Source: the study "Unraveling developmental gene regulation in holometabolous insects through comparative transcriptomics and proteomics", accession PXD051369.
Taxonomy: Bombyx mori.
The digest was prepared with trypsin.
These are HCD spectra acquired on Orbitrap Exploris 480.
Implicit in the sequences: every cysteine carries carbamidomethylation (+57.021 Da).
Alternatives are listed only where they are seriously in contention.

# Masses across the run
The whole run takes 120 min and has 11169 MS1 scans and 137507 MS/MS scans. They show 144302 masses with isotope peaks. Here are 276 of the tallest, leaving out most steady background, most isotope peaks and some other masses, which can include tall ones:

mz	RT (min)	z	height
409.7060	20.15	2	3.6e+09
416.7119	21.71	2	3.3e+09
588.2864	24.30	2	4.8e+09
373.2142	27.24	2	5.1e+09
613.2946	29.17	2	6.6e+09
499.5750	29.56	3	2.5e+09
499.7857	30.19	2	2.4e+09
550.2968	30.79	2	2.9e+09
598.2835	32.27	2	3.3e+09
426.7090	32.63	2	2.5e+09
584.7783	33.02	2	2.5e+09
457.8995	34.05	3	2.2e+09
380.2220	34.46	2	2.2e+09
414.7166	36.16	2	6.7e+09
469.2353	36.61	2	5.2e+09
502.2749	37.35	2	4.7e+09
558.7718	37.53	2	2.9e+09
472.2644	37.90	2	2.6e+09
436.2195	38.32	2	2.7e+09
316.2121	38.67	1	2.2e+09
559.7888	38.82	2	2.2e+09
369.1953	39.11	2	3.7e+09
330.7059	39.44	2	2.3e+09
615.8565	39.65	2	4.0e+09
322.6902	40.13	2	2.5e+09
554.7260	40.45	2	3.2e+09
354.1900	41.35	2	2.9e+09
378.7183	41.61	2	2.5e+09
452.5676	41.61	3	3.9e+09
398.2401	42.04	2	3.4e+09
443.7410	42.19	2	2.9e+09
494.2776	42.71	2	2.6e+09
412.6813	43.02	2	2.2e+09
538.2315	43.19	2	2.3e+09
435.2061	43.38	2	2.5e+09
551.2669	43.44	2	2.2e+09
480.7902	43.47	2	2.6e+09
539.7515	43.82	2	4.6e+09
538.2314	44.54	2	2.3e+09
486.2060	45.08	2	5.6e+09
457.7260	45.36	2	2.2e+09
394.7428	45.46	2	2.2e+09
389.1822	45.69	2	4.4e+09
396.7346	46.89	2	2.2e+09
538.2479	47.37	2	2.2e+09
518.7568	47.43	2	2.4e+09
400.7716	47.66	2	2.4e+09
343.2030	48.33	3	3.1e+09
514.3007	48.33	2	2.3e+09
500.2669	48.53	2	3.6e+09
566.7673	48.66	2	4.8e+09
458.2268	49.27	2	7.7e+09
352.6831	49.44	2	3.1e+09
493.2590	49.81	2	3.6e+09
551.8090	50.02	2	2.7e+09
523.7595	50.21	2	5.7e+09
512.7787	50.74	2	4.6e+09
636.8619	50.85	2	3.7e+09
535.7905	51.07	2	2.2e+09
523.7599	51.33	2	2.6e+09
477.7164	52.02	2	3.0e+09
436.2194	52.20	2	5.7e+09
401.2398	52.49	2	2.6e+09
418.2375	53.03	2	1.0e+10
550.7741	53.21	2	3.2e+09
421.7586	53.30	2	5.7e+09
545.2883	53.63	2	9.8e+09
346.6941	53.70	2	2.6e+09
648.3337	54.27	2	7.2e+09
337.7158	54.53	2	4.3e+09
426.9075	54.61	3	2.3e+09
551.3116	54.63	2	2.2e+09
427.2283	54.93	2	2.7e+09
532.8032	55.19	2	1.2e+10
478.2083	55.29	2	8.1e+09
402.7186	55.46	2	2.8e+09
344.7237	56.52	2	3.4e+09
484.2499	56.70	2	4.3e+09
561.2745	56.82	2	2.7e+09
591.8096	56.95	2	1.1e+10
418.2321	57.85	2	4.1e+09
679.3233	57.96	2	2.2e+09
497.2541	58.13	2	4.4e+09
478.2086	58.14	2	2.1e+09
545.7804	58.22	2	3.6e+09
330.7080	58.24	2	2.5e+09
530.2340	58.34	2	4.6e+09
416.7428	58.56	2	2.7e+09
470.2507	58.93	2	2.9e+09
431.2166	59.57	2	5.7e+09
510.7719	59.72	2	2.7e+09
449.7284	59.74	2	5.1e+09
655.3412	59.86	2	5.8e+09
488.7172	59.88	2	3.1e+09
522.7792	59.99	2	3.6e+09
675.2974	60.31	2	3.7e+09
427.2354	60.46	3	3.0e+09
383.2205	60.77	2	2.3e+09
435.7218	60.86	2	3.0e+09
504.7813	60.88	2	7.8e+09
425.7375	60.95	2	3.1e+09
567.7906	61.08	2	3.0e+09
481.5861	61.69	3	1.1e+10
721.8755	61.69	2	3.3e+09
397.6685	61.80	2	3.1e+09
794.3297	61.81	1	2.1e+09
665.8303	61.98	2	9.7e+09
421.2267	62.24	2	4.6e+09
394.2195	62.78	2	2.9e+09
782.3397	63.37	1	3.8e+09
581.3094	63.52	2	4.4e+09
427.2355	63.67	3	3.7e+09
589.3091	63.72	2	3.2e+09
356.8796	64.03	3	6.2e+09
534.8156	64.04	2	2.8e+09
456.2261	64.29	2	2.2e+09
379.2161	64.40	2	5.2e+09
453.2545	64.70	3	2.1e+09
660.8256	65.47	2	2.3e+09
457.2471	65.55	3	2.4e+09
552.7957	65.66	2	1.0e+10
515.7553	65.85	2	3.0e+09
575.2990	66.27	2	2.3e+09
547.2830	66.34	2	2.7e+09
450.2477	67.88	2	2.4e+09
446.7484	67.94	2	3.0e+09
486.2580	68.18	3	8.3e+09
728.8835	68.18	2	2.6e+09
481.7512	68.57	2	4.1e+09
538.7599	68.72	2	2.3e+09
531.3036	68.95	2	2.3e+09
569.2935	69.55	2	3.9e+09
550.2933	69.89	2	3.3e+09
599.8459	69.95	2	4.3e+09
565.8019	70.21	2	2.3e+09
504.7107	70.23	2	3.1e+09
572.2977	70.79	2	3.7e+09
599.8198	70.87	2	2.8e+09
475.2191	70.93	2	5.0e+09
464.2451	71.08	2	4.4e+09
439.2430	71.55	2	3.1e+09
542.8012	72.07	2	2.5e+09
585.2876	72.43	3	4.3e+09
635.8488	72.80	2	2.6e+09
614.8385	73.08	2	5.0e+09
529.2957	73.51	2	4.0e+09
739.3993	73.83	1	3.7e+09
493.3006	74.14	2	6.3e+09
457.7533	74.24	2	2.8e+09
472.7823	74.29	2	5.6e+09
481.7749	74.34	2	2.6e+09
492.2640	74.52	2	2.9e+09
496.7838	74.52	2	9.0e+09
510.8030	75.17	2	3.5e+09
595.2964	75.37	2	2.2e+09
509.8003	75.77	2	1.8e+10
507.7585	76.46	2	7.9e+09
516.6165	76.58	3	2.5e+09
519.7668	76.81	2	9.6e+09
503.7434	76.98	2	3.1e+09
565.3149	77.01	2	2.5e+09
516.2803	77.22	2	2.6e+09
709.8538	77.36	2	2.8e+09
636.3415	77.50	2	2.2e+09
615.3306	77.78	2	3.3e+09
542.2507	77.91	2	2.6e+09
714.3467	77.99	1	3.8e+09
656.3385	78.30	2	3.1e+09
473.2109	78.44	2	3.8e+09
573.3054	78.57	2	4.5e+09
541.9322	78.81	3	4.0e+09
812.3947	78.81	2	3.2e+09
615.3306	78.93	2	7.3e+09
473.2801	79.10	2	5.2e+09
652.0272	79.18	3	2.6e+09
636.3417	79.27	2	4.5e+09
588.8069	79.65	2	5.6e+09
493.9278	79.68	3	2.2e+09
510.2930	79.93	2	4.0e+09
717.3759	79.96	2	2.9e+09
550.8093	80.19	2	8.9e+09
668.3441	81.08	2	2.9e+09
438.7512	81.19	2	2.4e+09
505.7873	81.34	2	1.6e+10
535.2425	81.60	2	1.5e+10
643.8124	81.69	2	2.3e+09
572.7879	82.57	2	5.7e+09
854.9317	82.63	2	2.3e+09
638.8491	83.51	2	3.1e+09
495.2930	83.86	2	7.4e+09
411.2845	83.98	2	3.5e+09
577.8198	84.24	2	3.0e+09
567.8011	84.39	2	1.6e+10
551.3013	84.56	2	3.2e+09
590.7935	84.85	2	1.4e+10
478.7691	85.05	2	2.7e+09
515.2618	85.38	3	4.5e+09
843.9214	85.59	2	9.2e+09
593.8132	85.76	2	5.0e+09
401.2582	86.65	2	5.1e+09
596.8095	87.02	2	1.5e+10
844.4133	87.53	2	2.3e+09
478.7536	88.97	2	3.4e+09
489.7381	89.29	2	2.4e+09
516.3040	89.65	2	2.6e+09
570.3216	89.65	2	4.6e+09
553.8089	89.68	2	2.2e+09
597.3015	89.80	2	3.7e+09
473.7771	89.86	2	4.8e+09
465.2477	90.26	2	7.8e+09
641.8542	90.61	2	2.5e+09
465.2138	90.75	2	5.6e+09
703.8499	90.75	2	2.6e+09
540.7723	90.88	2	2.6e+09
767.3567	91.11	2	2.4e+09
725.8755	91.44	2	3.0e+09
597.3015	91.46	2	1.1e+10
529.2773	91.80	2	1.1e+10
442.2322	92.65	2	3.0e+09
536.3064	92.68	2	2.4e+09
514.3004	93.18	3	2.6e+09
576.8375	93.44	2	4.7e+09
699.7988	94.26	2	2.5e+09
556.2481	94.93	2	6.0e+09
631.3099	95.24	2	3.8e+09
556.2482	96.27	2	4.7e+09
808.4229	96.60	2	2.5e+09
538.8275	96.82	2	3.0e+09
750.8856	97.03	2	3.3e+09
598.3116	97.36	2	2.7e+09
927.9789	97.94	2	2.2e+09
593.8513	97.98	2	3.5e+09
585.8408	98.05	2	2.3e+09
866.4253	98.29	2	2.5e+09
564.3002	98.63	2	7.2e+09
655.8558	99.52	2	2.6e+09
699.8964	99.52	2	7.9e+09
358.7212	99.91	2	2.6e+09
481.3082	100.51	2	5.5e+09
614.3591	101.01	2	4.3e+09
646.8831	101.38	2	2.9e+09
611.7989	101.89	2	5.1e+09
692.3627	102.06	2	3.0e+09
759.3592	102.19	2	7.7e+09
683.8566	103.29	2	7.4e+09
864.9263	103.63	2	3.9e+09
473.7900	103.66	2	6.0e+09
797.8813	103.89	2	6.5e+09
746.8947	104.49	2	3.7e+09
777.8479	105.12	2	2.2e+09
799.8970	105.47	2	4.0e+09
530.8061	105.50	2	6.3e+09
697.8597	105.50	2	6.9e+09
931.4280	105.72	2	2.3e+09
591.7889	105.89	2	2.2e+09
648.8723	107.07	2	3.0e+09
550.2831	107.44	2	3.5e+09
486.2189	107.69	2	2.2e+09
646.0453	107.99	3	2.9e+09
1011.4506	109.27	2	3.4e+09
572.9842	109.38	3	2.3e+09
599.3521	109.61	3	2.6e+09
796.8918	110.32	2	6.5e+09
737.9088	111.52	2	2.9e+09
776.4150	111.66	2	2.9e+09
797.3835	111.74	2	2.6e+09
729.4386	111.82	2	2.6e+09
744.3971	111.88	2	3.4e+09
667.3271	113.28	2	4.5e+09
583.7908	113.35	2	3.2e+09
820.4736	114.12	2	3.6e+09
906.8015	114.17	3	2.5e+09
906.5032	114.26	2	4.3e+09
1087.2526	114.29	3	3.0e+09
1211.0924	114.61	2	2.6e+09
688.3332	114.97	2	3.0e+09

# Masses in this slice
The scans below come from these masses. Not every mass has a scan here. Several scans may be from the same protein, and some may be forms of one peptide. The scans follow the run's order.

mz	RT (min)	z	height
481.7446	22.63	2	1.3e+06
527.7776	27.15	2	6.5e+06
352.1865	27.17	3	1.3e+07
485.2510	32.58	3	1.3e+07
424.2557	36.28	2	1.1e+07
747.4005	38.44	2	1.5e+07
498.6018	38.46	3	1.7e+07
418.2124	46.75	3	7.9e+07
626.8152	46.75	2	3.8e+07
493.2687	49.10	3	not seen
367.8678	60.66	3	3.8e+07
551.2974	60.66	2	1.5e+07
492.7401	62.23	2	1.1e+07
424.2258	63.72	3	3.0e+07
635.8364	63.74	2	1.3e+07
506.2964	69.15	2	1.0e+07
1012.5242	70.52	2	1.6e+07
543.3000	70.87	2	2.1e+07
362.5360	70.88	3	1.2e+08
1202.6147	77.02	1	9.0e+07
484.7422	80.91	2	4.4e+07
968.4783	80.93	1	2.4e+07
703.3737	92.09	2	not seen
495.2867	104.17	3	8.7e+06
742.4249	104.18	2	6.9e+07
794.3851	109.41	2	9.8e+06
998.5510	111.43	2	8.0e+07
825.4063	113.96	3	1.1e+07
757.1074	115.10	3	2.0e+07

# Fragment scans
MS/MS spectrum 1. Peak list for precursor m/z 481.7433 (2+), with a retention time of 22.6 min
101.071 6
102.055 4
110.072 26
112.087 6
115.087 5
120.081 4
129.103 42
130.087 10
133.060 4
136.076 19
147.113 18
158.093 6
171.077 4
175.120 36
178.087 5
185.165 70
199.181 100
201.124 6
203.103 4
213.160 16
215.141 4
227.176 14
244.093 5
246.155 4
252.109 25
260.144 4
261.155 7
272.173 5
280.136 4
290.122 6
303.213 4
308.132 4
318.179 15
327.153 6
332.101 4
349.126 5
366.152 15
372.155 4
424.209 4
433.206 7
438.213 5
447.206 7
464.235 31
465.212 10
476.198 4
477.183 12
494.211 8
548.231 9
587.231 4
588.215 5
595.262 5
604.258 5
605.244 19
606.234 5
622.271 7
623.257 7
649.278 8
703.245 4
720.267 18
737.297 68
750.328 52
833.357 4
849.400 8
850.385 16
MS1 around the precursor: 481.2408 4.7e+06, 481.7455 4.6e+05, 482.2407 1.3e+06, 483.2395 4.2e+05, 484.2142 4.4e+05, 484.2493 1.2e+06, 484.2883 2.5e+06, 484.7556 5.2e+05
Interpretation: LVTTDDGNK (very strong, 99%)
Assignments: 147.113 (y1 +K), 261.155 (y2 +N), 318.179 (y3 +G), 433.206 (y4 +D), 548.231 (y5 +D), 649.278 (y6 +T), 750.328 (y7 +T), 849.400 (y8 +V), 213.160 (b2 +LV), 129.103 (y1-18), 130.087 (y1-17), 185.165 (a2)

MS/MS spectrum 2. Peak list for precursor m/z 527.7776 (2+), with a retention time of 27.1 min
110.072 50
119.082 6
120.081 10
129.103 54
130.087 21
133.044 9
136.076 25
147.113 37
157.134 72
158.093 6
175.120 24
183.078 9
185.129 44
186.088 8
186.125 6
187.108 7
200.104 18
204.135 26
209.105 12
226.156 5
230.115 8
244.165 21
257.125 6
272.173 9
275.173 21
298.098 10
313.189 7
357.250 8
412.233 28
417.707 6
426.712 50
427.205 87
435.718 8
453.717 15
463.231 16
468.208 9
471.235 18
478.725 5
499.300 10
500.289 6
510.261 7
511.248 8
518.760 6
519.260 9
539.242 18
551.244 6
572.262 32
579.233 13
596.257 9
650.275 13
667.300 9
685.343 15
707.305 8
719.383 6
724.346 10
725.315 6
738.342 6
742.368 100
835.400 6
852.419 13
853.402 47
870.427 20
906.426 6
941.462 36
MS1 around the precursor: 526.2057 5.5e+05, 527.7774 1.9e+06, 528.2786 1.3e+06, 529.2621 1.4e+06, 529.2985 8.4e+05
Interpretation: LAQGLCHAGK (very strong, 99%)
Assignments: 147.113 (y1 +K), 204.135 (y2 +G), 275.173 (y3 +A), 412.233 (y4 +H), 572.262 (y5 +C), 685.343 (y6 +L), 742.368 (y7 +G), 870.427 (y8 +Q), 435.718 (y8(2+)), 941.462 (y9 +A), 471.235 (y9(2+)), 185.129 (b2 +LA), 313.189 (b3 +Q), 129.103 (y1-18), 130.087 (y1-17), 186.125 (y2-18), 187.108 (y2-17), 853.402 (y8-17), 427.205 (y8-17(2+)), 157.134 (a2), 519.260 (parent-17(2+)), 158.093 (int. QG-28), 186.088 (int. QG), 200.104 (int. AQ), 209.105 (int. HA), 257.125 (int. AQG), 298.098 (int. CH), 110.072 (imm H), 133.044 (imm C(cam))

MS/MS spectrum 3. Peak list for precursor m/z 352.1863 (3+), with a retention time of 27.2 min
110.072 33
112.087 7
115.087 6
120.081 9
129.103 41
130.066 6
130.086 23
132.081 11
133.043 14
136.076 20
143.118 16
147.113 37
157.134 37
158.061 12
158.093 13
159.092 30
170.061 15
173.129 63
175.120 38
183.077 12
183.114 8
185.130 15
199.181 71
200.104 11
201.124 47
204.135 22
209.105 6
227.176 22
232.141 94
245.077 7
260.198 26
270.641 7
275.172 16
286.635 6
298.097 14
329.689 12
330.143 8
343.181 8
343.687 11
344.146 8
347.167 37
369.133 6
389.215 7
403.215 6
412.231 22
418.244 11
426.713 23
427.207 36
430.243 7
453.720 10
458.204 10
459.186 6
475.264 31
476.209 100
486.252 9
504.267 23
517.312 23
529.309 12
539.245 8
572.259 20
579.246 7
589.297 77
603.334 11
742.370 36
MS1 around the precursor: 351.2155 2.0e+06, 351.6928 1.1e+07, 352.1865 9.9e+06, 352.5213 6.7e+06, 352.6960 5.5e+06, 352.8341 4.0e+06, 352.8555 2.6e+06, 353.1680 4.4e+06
Same neutral mass as scan 2, at another charge and at about the same time. Recurring here: that scan's b2, y1, y2, y3, y4, y5 and y7.
Interpretation: LAQGLCHAGK (very strong, 99%)
Assignments: 147.113 (y1 +K), 204.135 (y2 +G), 275.172 (y3 +A), 412.231 (y4 +H), 572.259 (y5 +C), 286.635 (y5(2+)), 343.181 (y6(2+) +L), 742.370 (y7 +G), 185.130 (b2 +LA), 129.103 (y1-18), 130.086 (y1-17), 427.207 (y8-17(2+)), 157.134 (a2), 369.133 (int. CHA), 110.072 (imm H), 133.043 (imm C(cam))

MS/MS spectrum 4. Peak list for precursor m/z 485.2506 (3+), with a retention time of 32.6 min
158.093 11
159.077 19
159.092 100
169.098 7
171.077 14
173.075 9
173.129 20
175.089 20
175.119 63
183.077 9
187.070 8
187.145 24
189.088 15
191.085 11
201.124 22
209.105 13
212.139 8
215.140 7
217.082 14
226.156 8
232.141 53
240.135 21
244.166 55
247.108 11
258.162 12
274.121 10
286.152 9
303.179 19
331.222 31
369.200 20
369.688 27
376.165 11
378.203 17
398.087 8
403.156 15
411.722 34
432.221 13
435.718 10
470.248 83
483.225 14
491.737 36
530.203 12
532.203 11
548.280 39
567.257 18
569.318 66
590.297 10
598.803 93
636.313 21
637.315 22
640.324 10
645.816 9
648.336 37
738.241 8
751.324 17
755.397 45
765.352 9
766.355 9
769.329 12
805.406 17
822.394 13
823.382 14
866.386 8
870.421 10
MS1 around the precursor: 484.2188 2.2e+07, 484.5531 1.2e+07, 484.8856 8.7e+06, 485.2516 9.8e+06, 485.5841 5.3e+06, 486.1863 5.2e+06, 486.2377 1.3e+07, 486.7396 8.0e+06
Interpretation: GTVTLCPAHADRR (very strong, 99%)
Assignments: 175.119 (y1 +R), 331.222 (y2 +R), 411.722 (y7(2+)), 491.737 (y8(2+) +C), 548.280 (y9(2+) +L), 598.803 (y10(2+) +T), 648.336 (y11(2+) +V), 159.077 (b2 +GT), 158.093 (y1-17), 637.315 (y5-17), 805.406 (y7-17), 483.225 (y8-17(2+)), 240.135 (b3-18)
Probably mixed in: AHSSM[+15.9949]VGEGFEQR (3+), giving 209.105 (b2), 303.179 (y2), 432.221 (y3), 530.203 (b5), 636.313 (y5), 765.352 (y6)

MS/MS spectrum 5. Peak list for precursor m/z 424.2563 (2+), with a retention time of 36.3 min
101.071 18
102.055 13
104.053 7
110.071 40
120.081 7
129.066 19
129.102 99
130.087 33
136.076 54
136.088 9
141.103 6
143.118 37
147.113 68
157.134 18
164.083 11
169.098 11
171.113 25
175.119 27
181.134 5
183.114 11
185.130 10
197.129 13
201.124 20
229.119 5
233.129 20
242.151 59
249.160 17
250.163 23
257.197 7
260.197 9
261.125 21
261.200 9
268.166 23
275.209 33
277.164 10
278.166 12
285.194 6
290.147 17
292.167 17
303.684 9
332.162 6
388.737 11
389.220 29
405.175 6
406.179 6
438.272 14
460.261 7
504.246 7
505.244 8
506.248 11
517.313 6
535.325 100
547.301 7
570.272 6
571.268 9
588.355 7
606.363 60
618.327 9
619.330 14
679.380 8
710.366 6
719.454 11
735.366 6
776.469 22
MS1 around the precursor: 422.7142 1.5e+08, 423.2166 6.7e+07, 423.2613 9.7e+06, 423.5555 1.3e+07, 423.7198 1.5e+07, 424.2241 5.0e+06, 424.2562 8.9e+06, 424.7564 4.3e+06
Interpretation: QLAFIQK (weak, 50%)
Assignments: 147.113 (y1 +K), 535.325 (y4 +FIQ), 268.166 (y4(2+)), 606.363 (y5 +A), 303.684 (y5(2+)), 242.151 (b2 +QL), 460.261 (b4 +AF), 129.102 (y1-18), 130.087 (y1-17), 517.313 (y4-18), 101.071 (a1), 285.194 (a3), 389.220 (int. FIQ), 120.081 (imm F)

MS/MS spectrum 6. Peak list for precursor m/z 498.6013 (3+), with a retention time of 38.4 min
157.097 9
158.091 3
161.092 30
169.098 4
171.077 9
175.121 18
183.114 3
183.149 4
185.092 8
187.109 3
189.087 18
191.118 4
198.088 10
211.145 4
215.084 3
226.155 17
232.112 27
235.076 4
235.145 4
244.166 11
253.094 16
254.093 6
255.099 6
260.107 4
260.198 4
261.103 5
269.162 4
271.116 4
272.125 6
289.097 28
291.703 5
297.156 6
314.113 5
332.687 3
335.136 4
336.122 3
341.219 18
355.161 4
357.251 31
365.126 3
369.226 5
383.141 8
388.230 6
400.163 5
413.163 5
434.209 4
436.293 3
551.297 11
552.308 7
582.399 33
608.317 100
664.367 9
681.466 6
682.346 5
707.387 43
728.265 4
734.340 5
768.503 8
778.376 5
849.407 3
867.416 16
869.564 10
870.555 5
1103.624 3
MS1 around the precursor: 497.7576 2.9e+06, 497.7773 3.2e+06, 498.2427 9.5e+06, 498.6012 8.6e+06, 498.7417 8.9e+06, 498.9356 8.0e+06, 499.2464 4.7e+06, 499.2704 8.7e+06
Interpretation: TSTTSM[+15.9949]TSVPKPLK (very strong, 99%)
Assignments: 260.198 (y2 +LK), 357.251 (y3 +P), 582.399 (y5 +PK), 291.703 (y5(2+)), 681.466 (y6 +V), 768.503 (y7 +S), 1103.624 (y10 +SM[+15.9949]T), 552.308 (y10(2+)), 189.087 (b2 +TS), 171.077 (b2-18), 272.125 (b3-18), 161.092 (a2), 336.122 (int. TSM[+15.9949]), 436.293 (int. PKPL)

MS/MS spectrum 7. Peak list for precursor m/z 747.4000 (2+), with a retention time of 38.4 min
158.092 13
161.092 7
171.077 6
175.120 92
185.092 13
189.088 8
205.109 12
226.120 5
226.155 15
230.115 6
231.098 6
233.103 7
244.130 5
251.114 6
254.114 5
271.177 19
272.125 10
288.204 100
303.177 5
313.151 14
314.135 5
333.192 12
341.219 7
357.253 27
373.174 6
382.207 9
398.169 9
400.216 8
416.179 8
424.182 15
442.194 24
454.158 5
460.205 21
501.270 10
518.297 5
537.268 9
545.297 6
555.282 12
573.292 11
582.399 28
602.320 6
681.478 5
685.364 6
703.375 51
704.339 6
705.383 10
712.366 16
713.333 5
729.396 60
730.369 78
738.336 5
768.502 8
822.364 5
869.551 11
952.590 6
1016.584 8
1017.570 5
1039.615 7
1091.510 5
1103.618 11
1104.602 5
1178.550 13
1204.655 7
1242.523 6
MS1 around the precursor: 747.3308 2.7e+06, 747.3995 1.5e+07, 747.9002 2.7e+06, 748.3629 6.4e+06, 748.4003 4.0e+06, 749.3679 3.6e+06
Same neutral mass as scan 6, at another charge and at about the same time. Recurring here: that scan's b2, y3, y5, y6, y7 and y10.
Interpretation: TSTTSM[+15.9949]TSVPKPLK (very strong, 99%)
Assignments: 357.253 (y3 +PLK), 582.399 (y5 +PK), 681.478 (y6 +V), 768.502 (y7 +S), 869.551 (y8 +T), 1016.584 (y9 +M[+15.9949]), 1103.618 (y10 +S), 1204.655 (y11 +T), 189.088 (b2 +TS), 952.590 (y9-64), 1039.615 (y10-64), 171.077 (b2-18), 272.125 (b3-18), 373.174 (b4-18), 460.205 (b5-18), 161.092 (a2)

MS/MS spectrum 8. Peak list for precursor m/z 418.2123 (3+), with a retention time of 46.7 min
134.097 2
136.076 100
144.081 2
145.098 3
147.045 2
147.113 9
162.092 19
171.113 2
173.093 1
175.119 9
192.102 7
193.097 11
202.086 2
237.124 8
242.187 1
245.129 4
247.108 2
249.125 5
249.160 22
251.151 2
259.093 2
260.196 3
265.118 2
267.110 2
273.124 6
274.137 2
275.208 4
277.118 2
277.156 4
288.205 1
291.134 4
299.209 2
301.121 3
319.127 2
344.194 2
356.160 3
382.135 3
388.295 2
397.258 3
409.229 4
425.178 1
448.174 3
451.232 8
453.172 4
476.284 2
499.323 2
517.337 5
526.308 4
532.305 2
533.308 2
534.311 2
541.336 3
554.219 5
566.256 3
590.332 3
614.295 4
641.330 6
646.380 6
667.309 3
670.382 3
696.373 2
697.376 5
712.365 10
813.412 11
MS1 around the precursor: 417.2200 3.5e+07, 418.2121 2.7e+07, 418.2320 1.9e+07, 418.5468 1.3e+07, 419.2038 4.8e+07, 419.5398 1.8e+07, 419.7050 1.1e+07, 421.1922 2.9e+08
Interpretation: YLYTADEHIK (very strong, 99%)
Assignments: 147.113 (y1 +K), 260.196 (y2 +I), 397.258 (y3 +H), 641.330 (y5 +DE), 712.365 (y6 +A), 813.412 (y7 +T), 277.156 (b2 +YL), 242.187 (y2-18), 249.160 (a2), 145.098 (int. TA-28), 173.093 (int. TA), 237.124 (int. YT-28), 247.108 (int. YT-18), 251.151 (int. HI), 265.118 (int. YT), 267.110 (int. EH), 382.135 (int. DEH), 453.172 (int. ADEH), 136.076 (imm Y)

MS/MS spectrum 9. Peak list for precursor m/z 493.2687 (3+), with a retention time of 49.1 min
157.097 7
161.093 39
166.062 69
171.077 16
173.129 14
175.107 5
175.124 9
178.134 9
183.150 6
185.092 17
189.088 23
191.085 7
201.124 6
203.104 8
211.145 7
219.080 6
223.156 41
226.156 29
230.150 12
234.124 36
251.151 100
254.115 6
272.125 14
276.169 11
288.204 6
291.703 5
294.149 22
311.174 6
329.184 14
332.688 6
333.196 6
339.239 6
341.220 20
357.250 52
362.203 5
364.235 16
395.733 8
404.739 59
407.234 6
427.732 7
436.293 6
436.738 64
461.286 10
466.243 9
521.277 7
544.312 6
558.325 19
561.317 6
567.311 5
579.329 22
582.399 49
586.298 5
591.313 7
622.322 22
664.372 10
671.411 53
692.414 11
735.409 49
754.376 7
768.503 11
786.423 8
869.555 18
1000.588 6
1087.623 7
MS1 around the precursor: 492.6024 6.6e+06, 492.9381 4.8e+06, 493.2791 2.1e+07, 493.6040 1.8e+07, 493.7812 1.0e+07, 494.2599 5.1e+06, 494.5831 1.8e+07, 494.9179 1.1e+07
Against scan 6, this peptide measures about 16.00 Da lighter. Shared peaks include that scan's b2, y3, y5, y5(2+) and y7. Shifted by that mass, divided by the ion's charge: scan 6's y10 to 1087.623, y10(2+) to 544.312.
Interpretation: TSTTSMTSVPKPLK (very strong, 99%)
Assignments: 357.250 (y3 +PLK), 582.399 (y5 +PK), 291.703 (y5(2+)), 768.503 (y7 +SV), 869.555 (y8 +T), 1000.588 (y9 +M), 1087.623 (y10 +S), 544.312 (y10(2+)), 189.088 (b2 +TS), 339.239 (y3-18), 171.077 (b2-18), 272.125 (b3-18), 161.093 (a2), 436.293 (int. PKPL)
Probably mixed in: SPVKPTMAPPEPPK (3+), giving 185.092 (b2), 341.220 (y3), 567.311 (y5), 664.372 (y6), 735.409 (y7)

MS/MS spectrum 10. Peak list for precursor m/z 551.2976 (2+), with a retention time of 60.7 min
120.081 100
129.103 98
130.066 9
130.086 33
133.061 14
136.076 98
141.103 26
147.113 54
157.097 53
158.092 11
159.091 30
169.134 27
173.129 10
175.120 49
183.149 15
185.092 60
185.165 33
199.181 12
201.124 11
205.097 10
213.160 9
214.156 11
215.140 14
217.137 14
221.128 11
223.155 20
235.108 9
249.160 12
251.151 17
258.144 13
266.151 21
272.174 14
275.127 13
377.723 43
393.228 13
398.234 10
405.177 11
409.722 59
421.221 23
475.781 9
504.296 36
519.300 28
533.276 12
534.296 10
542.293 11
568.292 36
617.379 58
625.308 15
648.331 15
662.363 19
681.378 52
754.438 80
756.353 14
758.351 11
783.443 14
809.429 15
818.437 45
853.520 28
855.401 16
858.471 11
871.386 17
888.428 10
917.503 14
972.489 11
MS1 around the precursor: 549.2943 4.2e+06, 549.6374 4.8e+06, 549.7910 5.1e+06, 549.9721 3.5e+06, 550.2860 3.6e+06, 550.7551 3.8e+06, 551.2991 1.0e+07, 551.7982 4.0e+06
Interpretation: SPVHLFM[+15.9949]VR (very strong, 99%)
Assignments: 175.120 (y1 +R), 568.292 (y4 +FM[+15.9949]V), 818.437 (y6 +HL), 409.722 (y6(2+)), 917.503 (y7 +V), 185.092 (b2 +SP), 421.221 (b4 +VH), 681.378 (b6 +LF), 158.092 (y1-17), 504.296 (y4-64), 617.379 (y5-64), 754.438 (y6-64), 377.723 (y6-64(2+)), 266.151 (b3-18), 157.097 (a2), 393.228 (a4), 519.300 (parent-64(2+)), 542.293 (parent-18(2+)), 120.081 (imm F)

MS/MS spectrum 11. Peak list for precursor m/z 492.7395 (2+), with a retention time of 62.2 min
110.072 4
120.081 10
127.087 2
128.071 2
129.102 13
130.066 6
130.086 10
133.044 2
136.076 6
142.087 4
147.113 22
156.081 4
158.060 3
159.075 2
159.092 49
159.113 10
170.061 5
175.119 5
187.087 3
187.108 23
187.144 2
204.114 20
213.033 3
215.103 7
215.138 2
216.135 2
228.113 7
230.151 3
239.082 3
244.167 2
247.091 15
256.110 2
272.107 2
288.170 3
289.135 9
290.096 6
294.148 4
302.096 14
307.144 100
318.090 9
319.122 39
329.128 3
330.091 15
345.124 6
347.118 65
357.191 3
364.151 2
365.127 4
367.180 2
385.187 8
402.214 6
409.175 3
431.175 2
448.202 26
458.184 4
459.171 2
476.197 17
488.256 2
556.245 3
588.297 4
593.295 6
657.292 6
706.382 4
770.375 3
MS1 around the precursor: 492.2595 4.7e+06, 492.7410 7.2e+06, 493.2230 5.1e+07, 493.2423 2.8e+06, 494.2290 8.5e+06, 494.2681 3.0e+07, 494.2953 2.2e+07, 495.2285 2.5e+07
Interpretation: DVITFDM[+15.9949]K (strong, 90%)
Assignments: 147.113 (y1 +K), 294.148 (y2 +M[+15.9949]), 409.175 (y3 +D), 556.245 (y4 +F), 657.292 (y5 +T), 770.375 (y6 +I), 215.103 (b2 +DV), 129.102 (y1-18), 130.086 (y1-17), 230.151 (y2-64), 593.295 (y5-64), 706.382 (y6-64), 187.108 (a2), 120.081 (imm F)

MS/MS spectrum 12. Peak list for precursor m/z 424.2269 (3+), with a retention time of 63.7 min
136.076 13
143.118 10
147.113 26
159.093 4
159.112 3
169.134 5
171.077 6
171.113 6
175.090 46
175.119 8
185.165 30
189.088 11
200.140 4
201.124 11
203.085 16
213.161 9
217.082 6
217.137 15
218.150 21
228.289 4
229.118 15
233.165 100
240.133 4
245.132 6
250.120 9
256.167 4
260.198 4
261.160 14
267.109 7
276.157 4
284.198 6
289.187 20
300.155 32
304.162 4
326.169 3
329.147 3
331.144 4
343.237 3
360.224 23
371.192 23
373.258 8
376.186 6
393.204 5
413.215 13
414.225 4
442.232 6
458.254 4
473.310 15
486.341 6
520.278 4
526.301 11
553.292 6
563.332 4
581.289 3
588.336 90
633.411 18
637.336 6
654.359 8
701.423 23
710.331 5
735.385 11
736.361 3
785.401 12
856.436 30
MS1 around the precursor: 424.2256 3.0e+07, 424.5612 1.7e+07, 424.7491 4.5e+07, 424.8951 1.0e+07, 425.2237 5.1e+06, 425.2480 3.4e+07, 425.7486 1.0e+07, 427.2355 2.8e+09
Interpretation: AMLVAMQLHEK (very strong, 99%)
Assignments: 147.113 (y1 +K), 276.157 (y2 +E), 413.215 (y3 +H), 526.301 (y4 +L), 654.359 (y5 +Q), 785.401 (y6 +M), 393.204 (y6(2+)), 856.436 (y7 +A), 203.085 (b2 +AM), 637.336 (y5-17), 175.090 (a2), 284.198 (int. LVA), 331.144 (int. AMQ)
Probably mixed in: FIDIAAAK (2+), giving 218.150 (y2), 261.160 (b2), 289.187 (y3), 360.224 (y4), 376.186 (b3), 473.310 (y5), 588.336 (y6), 701.423 (y7)

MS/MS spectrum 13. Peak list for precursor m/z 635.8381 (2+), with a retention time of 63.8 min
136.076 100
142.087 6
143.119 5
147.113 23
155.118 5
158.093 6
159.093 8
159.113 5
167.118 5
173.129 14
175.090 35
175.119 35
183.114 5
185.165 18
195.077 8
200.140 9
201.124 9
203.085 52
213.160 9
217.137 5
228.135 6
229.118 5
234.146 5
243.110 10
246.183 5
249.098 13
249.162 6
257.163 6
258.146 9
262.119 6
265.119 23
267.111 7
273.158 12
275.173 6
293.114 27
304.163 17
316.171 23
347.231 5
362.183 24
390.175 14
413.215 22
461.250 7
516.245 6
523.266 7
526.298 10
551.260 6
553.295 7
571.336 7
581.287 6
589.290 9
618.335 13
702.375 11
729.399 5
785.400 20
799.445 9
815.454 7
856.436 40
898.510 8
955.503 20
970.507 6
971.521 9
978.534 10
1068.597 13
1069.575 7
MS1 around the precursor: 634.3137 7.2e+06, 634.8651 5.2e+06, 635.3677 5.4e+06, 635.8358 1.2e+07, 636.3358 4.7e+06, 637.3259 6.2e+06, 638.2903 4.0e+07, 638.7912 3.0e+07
Same neutral mass as scan 12, at another charge and at about the same time. The peaks in common include scan 12's b2, y1, y3, y4, y6 and y7.
Interpretation: AMLVAMQLHEK (very strong, 99%)
Assignments: 147.113 (y1 +K), 413.215 (y3 +HE), 526.298 (y4 +L), 785.400 (y6 +MQ), 856.436 (y7 +A), 955.503 (y8 +V), 1068.597 (y9 +L), 203.085 (b2 +AM), 316.171 (b3 +L), 258.146 (y2-18), 175.090 (a2)

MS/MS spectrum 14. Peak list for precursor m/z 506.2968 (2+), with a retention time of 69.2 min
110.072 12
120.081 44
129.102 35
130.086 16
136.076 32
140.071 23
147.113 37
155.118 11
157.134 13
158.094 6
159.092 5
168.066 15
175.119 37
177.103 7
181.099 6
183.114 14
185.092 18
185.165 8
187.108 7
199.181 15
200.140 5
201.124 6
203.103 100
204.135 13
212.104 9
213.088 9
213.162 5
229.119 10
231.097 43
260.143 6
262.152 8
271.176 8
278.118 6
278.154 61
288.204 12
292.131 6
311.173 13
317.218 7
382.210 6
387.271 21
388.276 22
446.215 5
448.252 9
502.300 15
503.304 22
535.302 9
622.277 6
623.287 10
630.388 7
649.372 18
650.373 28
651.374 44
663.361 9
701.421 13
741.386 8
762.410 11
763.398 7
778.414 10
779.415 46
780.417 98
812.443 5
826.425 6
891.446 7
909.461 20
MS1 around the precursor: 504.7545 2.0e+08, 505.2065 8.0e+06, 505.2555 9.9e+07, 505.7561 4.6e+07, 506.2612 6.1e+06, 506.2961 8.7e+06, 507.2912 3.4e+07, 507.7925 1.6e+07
Interpretation: [+26.0157]-VGQAVDVIGK (weak, 40%)
Assignments: 147.113 (y1 +K), 204.135 (y2 +G), 317.218 (y3 +I), 630.388 (y6 +VDV), 701.421 (y7 +A), 183.114 (b2 +[+26.0157]-VG), 311.173 (b3 +Q), 382.210 (b4 +A), 129.102 (y1-18), 130.086 (y1-17), 187.108 (y2-17), 812.443 (y8-17), 155.118 (a2)

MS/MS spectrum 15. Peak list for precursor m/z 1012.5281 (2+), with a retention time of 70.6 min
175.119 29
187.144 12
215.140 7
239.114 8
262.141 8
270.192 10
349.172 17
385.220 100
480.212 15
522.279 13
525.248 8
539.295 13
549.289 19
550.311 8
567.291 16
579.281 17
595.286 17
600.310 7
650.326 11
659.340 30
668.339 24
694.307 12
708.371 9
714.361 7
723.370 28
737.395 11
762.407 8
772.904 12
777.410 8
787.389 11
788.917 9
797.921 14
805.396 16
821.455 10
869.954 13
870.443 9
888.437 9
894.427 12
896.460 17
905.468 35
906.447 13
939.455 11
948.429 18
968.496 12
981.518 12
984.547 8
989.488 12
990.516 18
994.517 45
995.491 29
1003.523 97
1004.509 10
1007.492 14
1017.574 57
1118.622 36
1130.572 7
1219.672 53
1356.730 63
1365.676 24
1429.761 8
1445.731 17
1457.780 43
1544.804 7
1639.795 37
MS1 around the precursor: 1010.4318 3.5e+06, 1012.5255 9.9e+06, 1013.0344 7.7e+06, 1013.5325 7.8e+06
Interpretation: TIAGSHTHTTPVLLSFGER (strong, 90%)
Assignments: 175.119 (y1 +R), 595.286 (y5), 708.371 (y6 +L), 821.455 (y7 +L), 1017.574 (y9 +PV), 1118.622 (y10 +T), 1219.672 (y11 +T), 1356.730 (y12 +H), 1457.780 (y13 +T), 797.921 (y14(2+) +H), 869.954 (y16(2+) +GS), 905.468 (y17(2+) +A), 215.140 (b2 +TI), 567.291 (b6), 668.339 (b7 +T), 805.396 (b8 +H), 906.447 (b9 +T), 1007.492 (b10 +T), 788.917 (y14-18(2+)), 896.460 (y17-18(2+)), 650.326 (b7-18), 787.389 (b8-18), 888.437 (b9-18), 989.488 (b10-18), 187.144 (a2), 539.295 (a6), 1003.523 (parent-18(2+)), 239.114 (int. HT)

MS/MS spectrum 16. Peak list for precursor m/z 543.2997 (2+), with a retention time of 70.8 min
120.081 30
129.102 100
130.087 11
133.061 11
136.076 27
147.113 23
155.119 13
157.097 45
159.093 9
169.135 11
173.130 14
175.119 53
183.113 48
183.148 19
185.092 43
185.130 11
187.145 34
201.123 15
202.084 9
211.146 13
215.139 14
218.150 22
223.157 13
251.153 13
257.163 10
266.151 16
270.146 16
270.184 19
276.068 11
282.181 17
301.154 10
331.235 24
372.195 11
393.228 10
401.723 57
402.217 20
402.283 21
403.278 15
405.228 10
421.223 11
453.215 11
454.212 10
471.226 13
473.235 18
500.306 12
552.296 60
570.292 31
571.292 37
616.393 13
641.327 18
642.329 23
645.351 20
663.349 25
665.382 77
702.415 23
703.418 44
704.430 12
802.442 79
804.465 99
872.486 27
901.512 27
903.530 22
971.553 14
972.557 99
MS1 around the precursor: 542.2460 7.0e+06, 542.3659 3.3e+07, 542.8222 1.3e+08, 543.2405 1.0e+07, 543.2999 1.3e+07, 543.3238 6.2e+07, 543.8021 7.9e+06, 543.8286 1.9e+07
Compared with scan 10, the neutral mass is about 16.00 Da lighter. Shared peaks include that scan's b2, b4 and y1. Shifted by that mass, divided by the ion's charge: that scan's y4 to 552.296, y6 to 802.442, y6(2+) to 401.723, y7 to 901.512.
Interpretation: SPVHLFMVR (very strong, 99%)
Assignments: 175.119 (y1 +R), 405.228 (y3 +MV), 552.296 (y4 +F), 665.382 (y5 +L), 802.442 (y6 +H), 401.723 (y6(2+)), 901.512 (y7 +V), 185.092 (b2 +SP), 421.223 (b4 +VH), 257.163 (y2-17), 266.151 (b3-18), 157.097 (a2), 393.228 (a4), 120.081 (imm F)

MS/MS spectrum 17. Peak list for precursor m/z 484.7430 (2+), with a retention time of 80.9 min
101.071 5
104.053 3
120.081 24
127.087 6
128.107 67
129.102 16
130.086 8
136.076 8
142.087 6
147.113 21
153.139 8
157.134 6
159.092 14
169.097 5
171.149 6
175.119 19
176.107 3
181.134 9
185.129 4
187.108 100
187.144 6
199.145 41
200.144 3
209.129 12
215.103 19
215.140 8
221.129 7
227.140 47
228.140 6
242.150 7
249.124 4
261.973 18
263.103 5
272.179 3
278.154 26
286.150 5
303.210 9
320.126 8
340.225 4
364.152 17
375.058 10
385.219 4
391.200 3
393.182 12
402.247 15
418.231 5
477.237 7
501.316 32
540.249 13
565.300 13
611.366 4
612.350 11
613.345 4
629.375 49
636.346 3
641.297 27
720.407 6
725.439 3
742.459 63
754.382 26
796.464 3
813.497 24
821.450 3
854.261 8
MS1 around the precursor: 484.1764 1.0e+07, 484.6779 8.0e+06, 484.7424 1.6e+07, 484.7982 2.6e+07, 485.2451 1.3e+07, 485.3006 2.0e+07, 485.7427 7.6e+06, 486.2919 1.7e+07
Against scan 11, the neutral mass is about 15.99 Da lighter. Shared peaks include scan 11's b2 and y1. Moved by the same mass: scan 11's y2 to 278.154, y3 to 393.182, y4 to 540.249, y5 to 641.297, y6 to 754.382.
Interpretation: DVITFDMK (very strong, 99%)
Assignments: 147.113 (y1 +K), 278.154 (y2 +M), 393.182 (y3 +D), 540.249 (y4 +F), 641.297 (y5 +T), 754.382 (y6 +I), 215.103 (b2 +DV), 129.102 (y1-18), 130.086 (y1-17), 187.108 (a2), 364.152 (int. TFD), 477.237 (int. ITFD), 104.053 (imm M), 120.081 (imm F)

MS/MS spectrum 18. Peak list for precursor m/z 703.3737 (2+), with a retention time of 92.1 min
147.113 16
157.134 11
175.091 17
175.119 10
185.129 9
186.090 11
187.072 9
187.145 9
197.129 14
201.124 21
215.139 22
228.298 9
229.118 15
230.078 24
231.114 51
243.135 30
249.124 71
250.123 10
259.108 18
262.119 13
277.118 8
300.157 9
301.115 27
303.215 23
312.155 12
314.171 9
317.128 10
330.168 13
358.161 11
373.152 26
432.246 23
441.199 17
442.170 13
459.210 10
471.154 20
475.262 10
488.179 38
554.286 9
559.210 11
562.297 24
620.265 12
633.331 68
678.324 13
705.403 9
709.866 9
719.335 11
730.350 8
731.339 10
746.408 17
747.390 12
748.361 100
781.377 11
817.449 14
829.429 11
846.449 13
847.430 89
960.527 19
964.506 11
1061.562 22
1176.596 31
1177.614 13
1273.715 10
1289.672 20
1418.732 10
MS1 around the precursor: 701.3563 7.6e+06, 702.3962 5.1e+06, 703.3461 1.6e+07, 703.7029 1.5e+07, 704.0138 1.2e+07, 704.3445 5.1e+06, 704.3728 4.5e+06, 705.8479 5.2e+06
Interpretation: unknown
A peptide near this m/z would explain some peaks: MANFNEKPVIFALSNPTSK (3+), giving 147.113 (y1), 317.128 (b3), 432.246 (y4), 746.408 (y7), 964.506 (y9), 1273.715 (y12)

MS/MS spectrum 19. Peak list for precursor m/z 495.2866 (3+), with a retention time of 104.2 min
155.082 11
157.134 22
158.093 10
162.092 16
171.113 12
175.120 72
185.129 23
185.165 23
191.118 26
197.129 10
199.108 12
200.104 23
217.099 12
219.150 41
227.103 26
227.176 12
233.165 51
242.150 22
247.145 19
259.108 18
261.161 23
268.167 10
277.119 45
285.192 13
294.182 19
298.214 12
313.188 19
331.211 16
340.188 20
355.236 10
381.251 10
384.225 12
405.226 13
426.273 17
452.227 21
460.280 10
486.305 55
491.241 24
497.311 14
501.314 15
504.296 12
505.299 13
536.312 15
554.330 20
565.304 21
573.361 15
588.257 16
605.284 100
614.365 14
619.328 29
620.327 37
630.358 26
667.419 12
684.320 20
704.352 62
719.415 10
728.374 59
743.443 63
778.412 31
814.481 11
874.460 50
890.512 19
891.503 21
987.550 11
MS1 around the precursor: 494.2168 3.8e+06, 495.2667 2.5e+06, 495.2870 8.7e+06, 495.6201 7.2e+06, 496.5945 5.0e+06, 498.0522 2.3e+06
Interpretation: AGALLALGLVNCGVR (very strong, 99%)
Assignments: 175.120 (y1 +R), 331.211 (y3 +GV), 491.241 (y4 +C), 605.284 (y5 +N), 704.352 (y6 +V), 874.460 (y8 +GL), 987.550 (y9 +L), 200.104 (b3 +AGA), 313.188 (b4 +L), 426.273 (b5 +L), 497.311 (b6 +A), 667.419 (b8 +LG), 158.093 (y1-17), 588.257 (y5-17), 285.192 (a4), 242.150 (int. GAL), 298.214 (int. ALL), 355.236 (int. GALL), 384.225 (int. GLVN)

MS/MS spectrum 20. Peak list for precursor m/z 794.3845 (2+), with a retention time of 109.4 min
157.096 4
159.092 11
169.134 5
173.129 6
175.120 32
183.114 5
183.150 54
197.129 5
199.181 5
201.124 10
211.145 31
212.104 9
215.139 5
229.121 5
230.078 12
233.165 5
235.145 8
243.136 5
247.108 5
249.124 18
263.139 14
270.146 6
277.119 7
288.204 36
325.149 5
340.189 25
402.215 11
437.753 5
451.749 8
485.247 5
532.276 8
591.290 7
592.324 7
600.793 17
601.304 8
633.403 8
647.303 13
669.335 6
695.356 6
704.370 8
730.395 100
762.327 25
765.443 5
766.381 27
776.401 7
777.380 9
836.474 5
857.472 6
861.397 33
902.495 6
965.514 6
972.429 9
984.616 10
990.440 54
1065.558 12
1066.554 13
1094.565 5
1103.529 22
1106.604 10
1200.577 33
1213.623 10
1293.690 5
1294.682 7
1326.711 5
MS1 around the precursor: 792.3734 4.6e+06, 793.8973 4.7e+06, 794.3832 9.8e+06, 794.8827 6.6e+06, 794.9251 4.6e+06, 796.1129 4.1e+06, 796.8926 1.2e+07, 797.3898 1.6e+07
Interpretation: [-17.0265]-QYIPLEVDDEDLR (very strong, 99%)
Assignments: 175.120 (y1 +R), 288.204 (y2 +L), 532.276 (y4 +ED), 647.303 (y5 +D), 762.327 (y6 +D), 861.397 (y7 +V), 990.440 (y8 +E), 1103.529 (y9 +L), 1200.577 (y10 +P), 600.793 (y10(2+)), 972.429 (y8-18), 247.108 (a2), 340.189 (int. PLE)

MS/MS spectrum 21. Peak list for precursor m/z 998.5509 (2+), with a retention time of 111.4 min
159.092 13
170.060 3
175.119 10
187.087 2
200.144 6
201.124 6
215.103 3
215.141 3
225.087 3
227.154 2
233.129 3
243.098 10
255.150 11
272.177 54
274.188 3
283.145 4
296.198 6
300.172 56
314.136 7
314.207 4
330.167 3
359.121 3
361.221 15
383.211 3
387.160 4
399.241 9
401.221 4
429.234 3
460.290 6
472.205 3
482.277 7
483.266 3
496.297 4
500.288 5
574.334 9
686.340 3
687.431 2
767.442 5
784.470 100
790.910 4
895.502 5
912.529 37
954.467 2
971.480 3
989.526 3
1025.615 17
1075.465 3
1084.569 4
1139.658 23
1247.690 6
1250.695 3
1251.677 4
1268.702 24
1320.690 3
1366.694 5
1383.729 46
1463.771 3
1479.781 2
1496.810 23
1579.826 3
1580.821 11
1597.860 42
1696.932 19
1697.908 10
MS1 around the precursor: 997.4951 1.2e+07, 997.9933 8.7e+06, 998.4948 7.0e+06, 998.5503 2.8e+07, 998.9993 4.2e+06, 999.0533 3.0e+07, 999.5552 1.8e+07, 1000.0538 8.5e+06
Interpretation: WLVTLDENLQPLNVSVR (very strong, 99%)
Assignments: 175.119 (y1 +R), 274.188 (y2 +V), 361.221 (y3 +S), 460.290 (y4 +V), 574.334 (y5 +N), 784.470 (y7 +PL), 912.529 (y8 +Q), 1025.615 (y9 +L), 1139.658 (y10 +N), 1268.702 (y11 +E), 1383.729 (y12 +D), 1496.810 (y13 +L), 1597.860 (y14 +T), 1696.932 (y15 +V), 300.172 (b2 +WL), 399.241 (b3 +V), 500.288 (b4 +T), 971.480 (b8), 1084.569 (b9 +L), 767.442 (y7-17), 895.502 (y8-17), 1250.695 (y11-18), 1251.677 (y11-17), 1366.694 (y12-17), 1479.781 (y13-17), 1580.821 (y14-17), 482.277 (b4-18), 954.467 (b8-17), 272.177 (a2), 201.124 (int. VT), 215.141 (int. TL), 296.198 (int. LVT-18), 314.207 (int. LVT), 330.167 (int. TLD), 359.121 (int. DEN), 429.234 (int. VTLD), 472.205 (int. LDEN), 159.092 (imm W)

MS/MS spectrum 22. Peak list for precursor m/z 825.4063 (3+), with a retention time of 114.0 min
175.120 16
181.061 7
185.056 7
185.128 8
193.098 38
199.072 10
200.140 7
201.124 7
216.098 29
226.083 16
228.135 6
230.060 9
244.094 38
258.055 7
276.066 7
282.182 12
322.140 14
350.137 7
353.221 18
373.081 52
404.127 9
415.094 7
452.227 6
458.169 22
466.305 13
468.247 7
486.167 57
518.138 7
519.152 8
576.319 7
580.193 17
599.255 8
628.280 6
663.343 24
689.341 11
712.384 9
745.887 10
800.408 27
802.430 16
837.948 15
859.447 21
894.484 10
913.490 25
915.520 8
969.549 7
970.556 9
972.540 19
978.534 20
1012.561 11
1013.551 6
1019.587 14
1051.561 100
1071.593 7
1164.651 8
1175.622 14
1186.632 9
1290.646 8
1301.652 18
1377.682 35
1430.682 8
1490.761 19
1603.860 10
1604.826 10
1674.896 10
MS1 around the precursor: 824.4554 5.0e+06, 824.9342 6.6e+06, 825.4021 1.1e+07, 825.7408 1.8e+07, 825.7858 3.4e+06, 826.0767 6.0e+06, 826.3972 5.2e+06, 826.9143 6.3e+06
Interpretation: NECDPALALLSDYVLHSSSNLR (very strong, 99%)
Assignments: 175.120 (y1 +R), 576.319 (y5), 663.343 (y6 +S), 800.408 (y7 +H), 913.490 (y8 +L), 1012.561 (y9 +V), 1175.622 (y10 +Y), 1290.646 (y11 +D), 1377.682 (y12 +S), 689.341 (y12(2+)), 1490.761 (y13 +L), 745.887 (y13(2+)), 1603.860 (y14 +L), 802.430 (y14(2+)), 1674.896 (y15 +A), 837.948 (y15(2+)), 894.484 (y16(2+) +L), 978.534 (y18(2+) +PA), 244.094 (b2 +NE), 404.127 (b3 +C), 519.152 (b4 +D), 226.083 (b2-18), 216.098 (a2), 282.182 (int. PAL), 353.221 (int. PALA), 466.305 (int. PALAL)

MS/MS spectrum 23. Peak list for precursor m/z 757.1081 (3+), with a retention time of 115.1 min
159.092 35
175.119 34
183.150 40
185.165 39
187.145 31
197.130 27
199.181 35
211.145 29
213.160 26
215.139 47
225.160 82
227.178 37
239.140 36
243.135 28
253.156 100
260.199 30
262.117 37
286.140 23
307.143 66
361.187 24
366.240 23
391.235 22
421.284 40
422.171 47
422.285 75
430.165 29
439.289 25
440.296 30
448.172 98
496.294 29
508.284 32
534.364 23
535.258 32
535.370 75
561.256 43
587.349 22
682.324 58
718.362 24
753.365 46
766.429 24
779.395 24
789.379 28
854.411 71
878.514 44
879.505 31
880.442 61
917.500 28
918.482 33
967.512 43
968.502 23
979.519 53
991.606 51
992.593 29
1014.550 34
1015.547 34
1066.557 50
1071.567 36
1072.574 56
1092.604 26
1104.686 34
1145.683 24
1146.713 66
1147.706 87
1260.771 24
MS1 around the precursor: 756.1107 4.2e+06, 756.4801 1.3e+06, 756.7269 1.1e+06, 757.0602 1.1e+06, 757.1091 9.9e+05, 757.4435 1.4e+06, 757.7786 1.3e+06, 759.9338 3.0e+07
Interpretation: LLNQPALAGLLVVLTAFLDCK (very strong, 99%)
Assignments: 307.143 (y2 +CK), 422.171 (y3 +D), 535.258 (y4 +L), 682.324 (y5 +F), 753.365 (y6 +A), 854.411 (y7 +T), 967.512 (y8 +L), 1066.557 (y9 +V), 227.178 (b2 +LL), 878.514 (b9), 991.606 (b10 +L), 1104.686 (b11 +L), 199.181 (a2)

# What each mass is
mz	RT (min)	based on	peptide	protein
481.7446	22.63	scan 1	LVTTDDGNK	26S proteasome non-ATPase regulatory subunit 2 (A0A8R1WNQ0)
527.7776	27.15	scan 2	LAQGLCHAGK	26S proteasome non-ATPase regulatory subunit 2 (A0A8R1WNQ0)
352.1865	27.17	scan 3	LAQGLCHAGK	26S proteasome non-ATPase regulatory subunit 2 (A0A8R1WNQ0)
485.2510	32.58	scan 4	GTVTLCPAHADRR	26S proteasome non-ATPase regulatory subunit 2 (A0A8R1WNQ0)
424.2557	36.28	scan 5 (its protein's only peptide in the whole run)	QLAFIQK (only a guess)	Uncharacterized protein (A0A8R2DKW1), if the peptide is right (rests on one peptide)
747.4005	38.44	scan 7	TSTTSM[+15.9949]TSVPKPLK	26S proteasome non-ATPase regulatory subunit 2 (A0A8R1WNQ0)
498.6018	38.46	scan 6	TSTTSM[+15.9949]TSVPKPLK	26S proteasome non-ATPase regulatory subunit 2 (A0A8R1WNQ0)
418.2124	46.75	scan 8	YLYTADEHIK	26S proteasome non-ATPase regulatory subunit 2 (A0A8R1WNQ0)
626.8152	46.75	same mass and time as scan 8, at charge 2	YLYTADEHIK	26S proteasome non-ATPase regulatory subunit 2 (A0A8R1WNQ0)
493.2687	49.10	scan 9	TSTTSMTSVPKPLK	26S proteasome non-ATPase regulatory subunit 2 (A0A8R1WNQ0)
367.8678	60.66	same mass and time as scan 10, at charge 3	SPVHLFM[+15.9949]VR	26S proteasome non-ATPase regulatory subunit 2 (A0A8R1WNQ0)
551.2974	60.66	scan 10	SPVHLFM[+15.9949]VR	26S proteasome non-ATPase regulatory subunit 2 (A0A8R1WNQ0)
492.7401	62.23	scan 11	DVITFDM[+15.9949]K	26S proteasome non-ATPase regulatory subunit 2 (A0A8R1WNQ0)
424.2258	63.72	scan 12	AMLVAMQLHEK	26S proteasome non-ATPase regulatory subunit 2 (A0A8R1WNQ0)
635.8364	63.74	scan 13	AMLVAMQLHEK	26S proteasome non-ATPase regulatory subunit 2 (A0A8R1WNQ0)
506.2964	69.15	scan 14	[+26.0157]-VGQAVDVIGK (only a guess)	26S proteasome non-ATPase regulatory subunit 2 (A0A8R1WNQ0), if the peptide is right
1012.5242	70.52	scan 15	TIAGSHTHTTPVLLSFGER	26S proteasome non-ATPase regulatory subunit 2 (A0A8R1WNQ0)
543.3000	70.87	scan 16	SPVHLFMVR	26S proteasome non-ATPase regulatory subunit 2 (A0A8R1WNQ0)
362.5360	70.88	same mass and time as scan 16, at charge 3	SPVHLFMVR	26S proteasome non-ATPase regulatory subunit 2 (A0A8R1WNQ0)
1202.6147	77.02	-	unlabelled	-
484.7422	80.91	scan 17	DVITFDMK	26S proteasome non-ATPase regulatory subunit 2 (A0A8R1WNQ0)
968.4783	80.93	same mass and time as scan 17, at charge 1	DVITFDMK	26S proteasome non-ATPase regulatory subunit 2 (A0A8R1WNQ0)
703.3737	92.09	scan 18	unlabelled	-
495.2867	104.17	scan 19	AGALLALGLVNCGVR	26S proteasome non-ATPase regulatory subunit 2 (A0A8R1WNQ0)
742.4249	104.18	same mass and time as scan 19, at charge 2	AGALLALGLVNCGVR	26S proteasome non-ATPase regulatory subunit 2 (A0A8R1WNQ0)
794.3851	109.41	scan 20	[-17.0265]-QYIPLEVDDEDLR	26S proteasome non-ATPase regulatory subunit 2 (A0A8R1WNQ0)
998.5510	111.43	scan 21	WLVTLDENLQPLNVSVR	26S proteasome non-ATPase regulatory subunit 2 (A0A8R1WNQ0)
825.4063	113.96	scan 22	NECDPALALLSDYVLHSSSNLR	26S proteasome non-ATPase regulatory subunit 2 (A0A8R1WNQ0)
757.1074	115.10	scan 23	LLNQPALAGLLVVLTAFLDCK	26S proteasome non-ATPase regulatory subunit 2 (A0A8R1WNQ0)

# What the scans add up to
- Scans 1, 2, 3, 4, 6, 7, 8, 9, 10, 11, 12, 13, 15, 16, 17, 19, 20, 21, 22 and 23: 14 peptides of 26S proteasome non-ATPase regulatory subunit 2 (A0A8R1WNQ0). These scans cover residues 64-77, 170-177, 245-255, 281-293, 370-378, 413-459, 770-822, 844-860 and 876-894 of its 927 residues. Scan 14 may belong here too.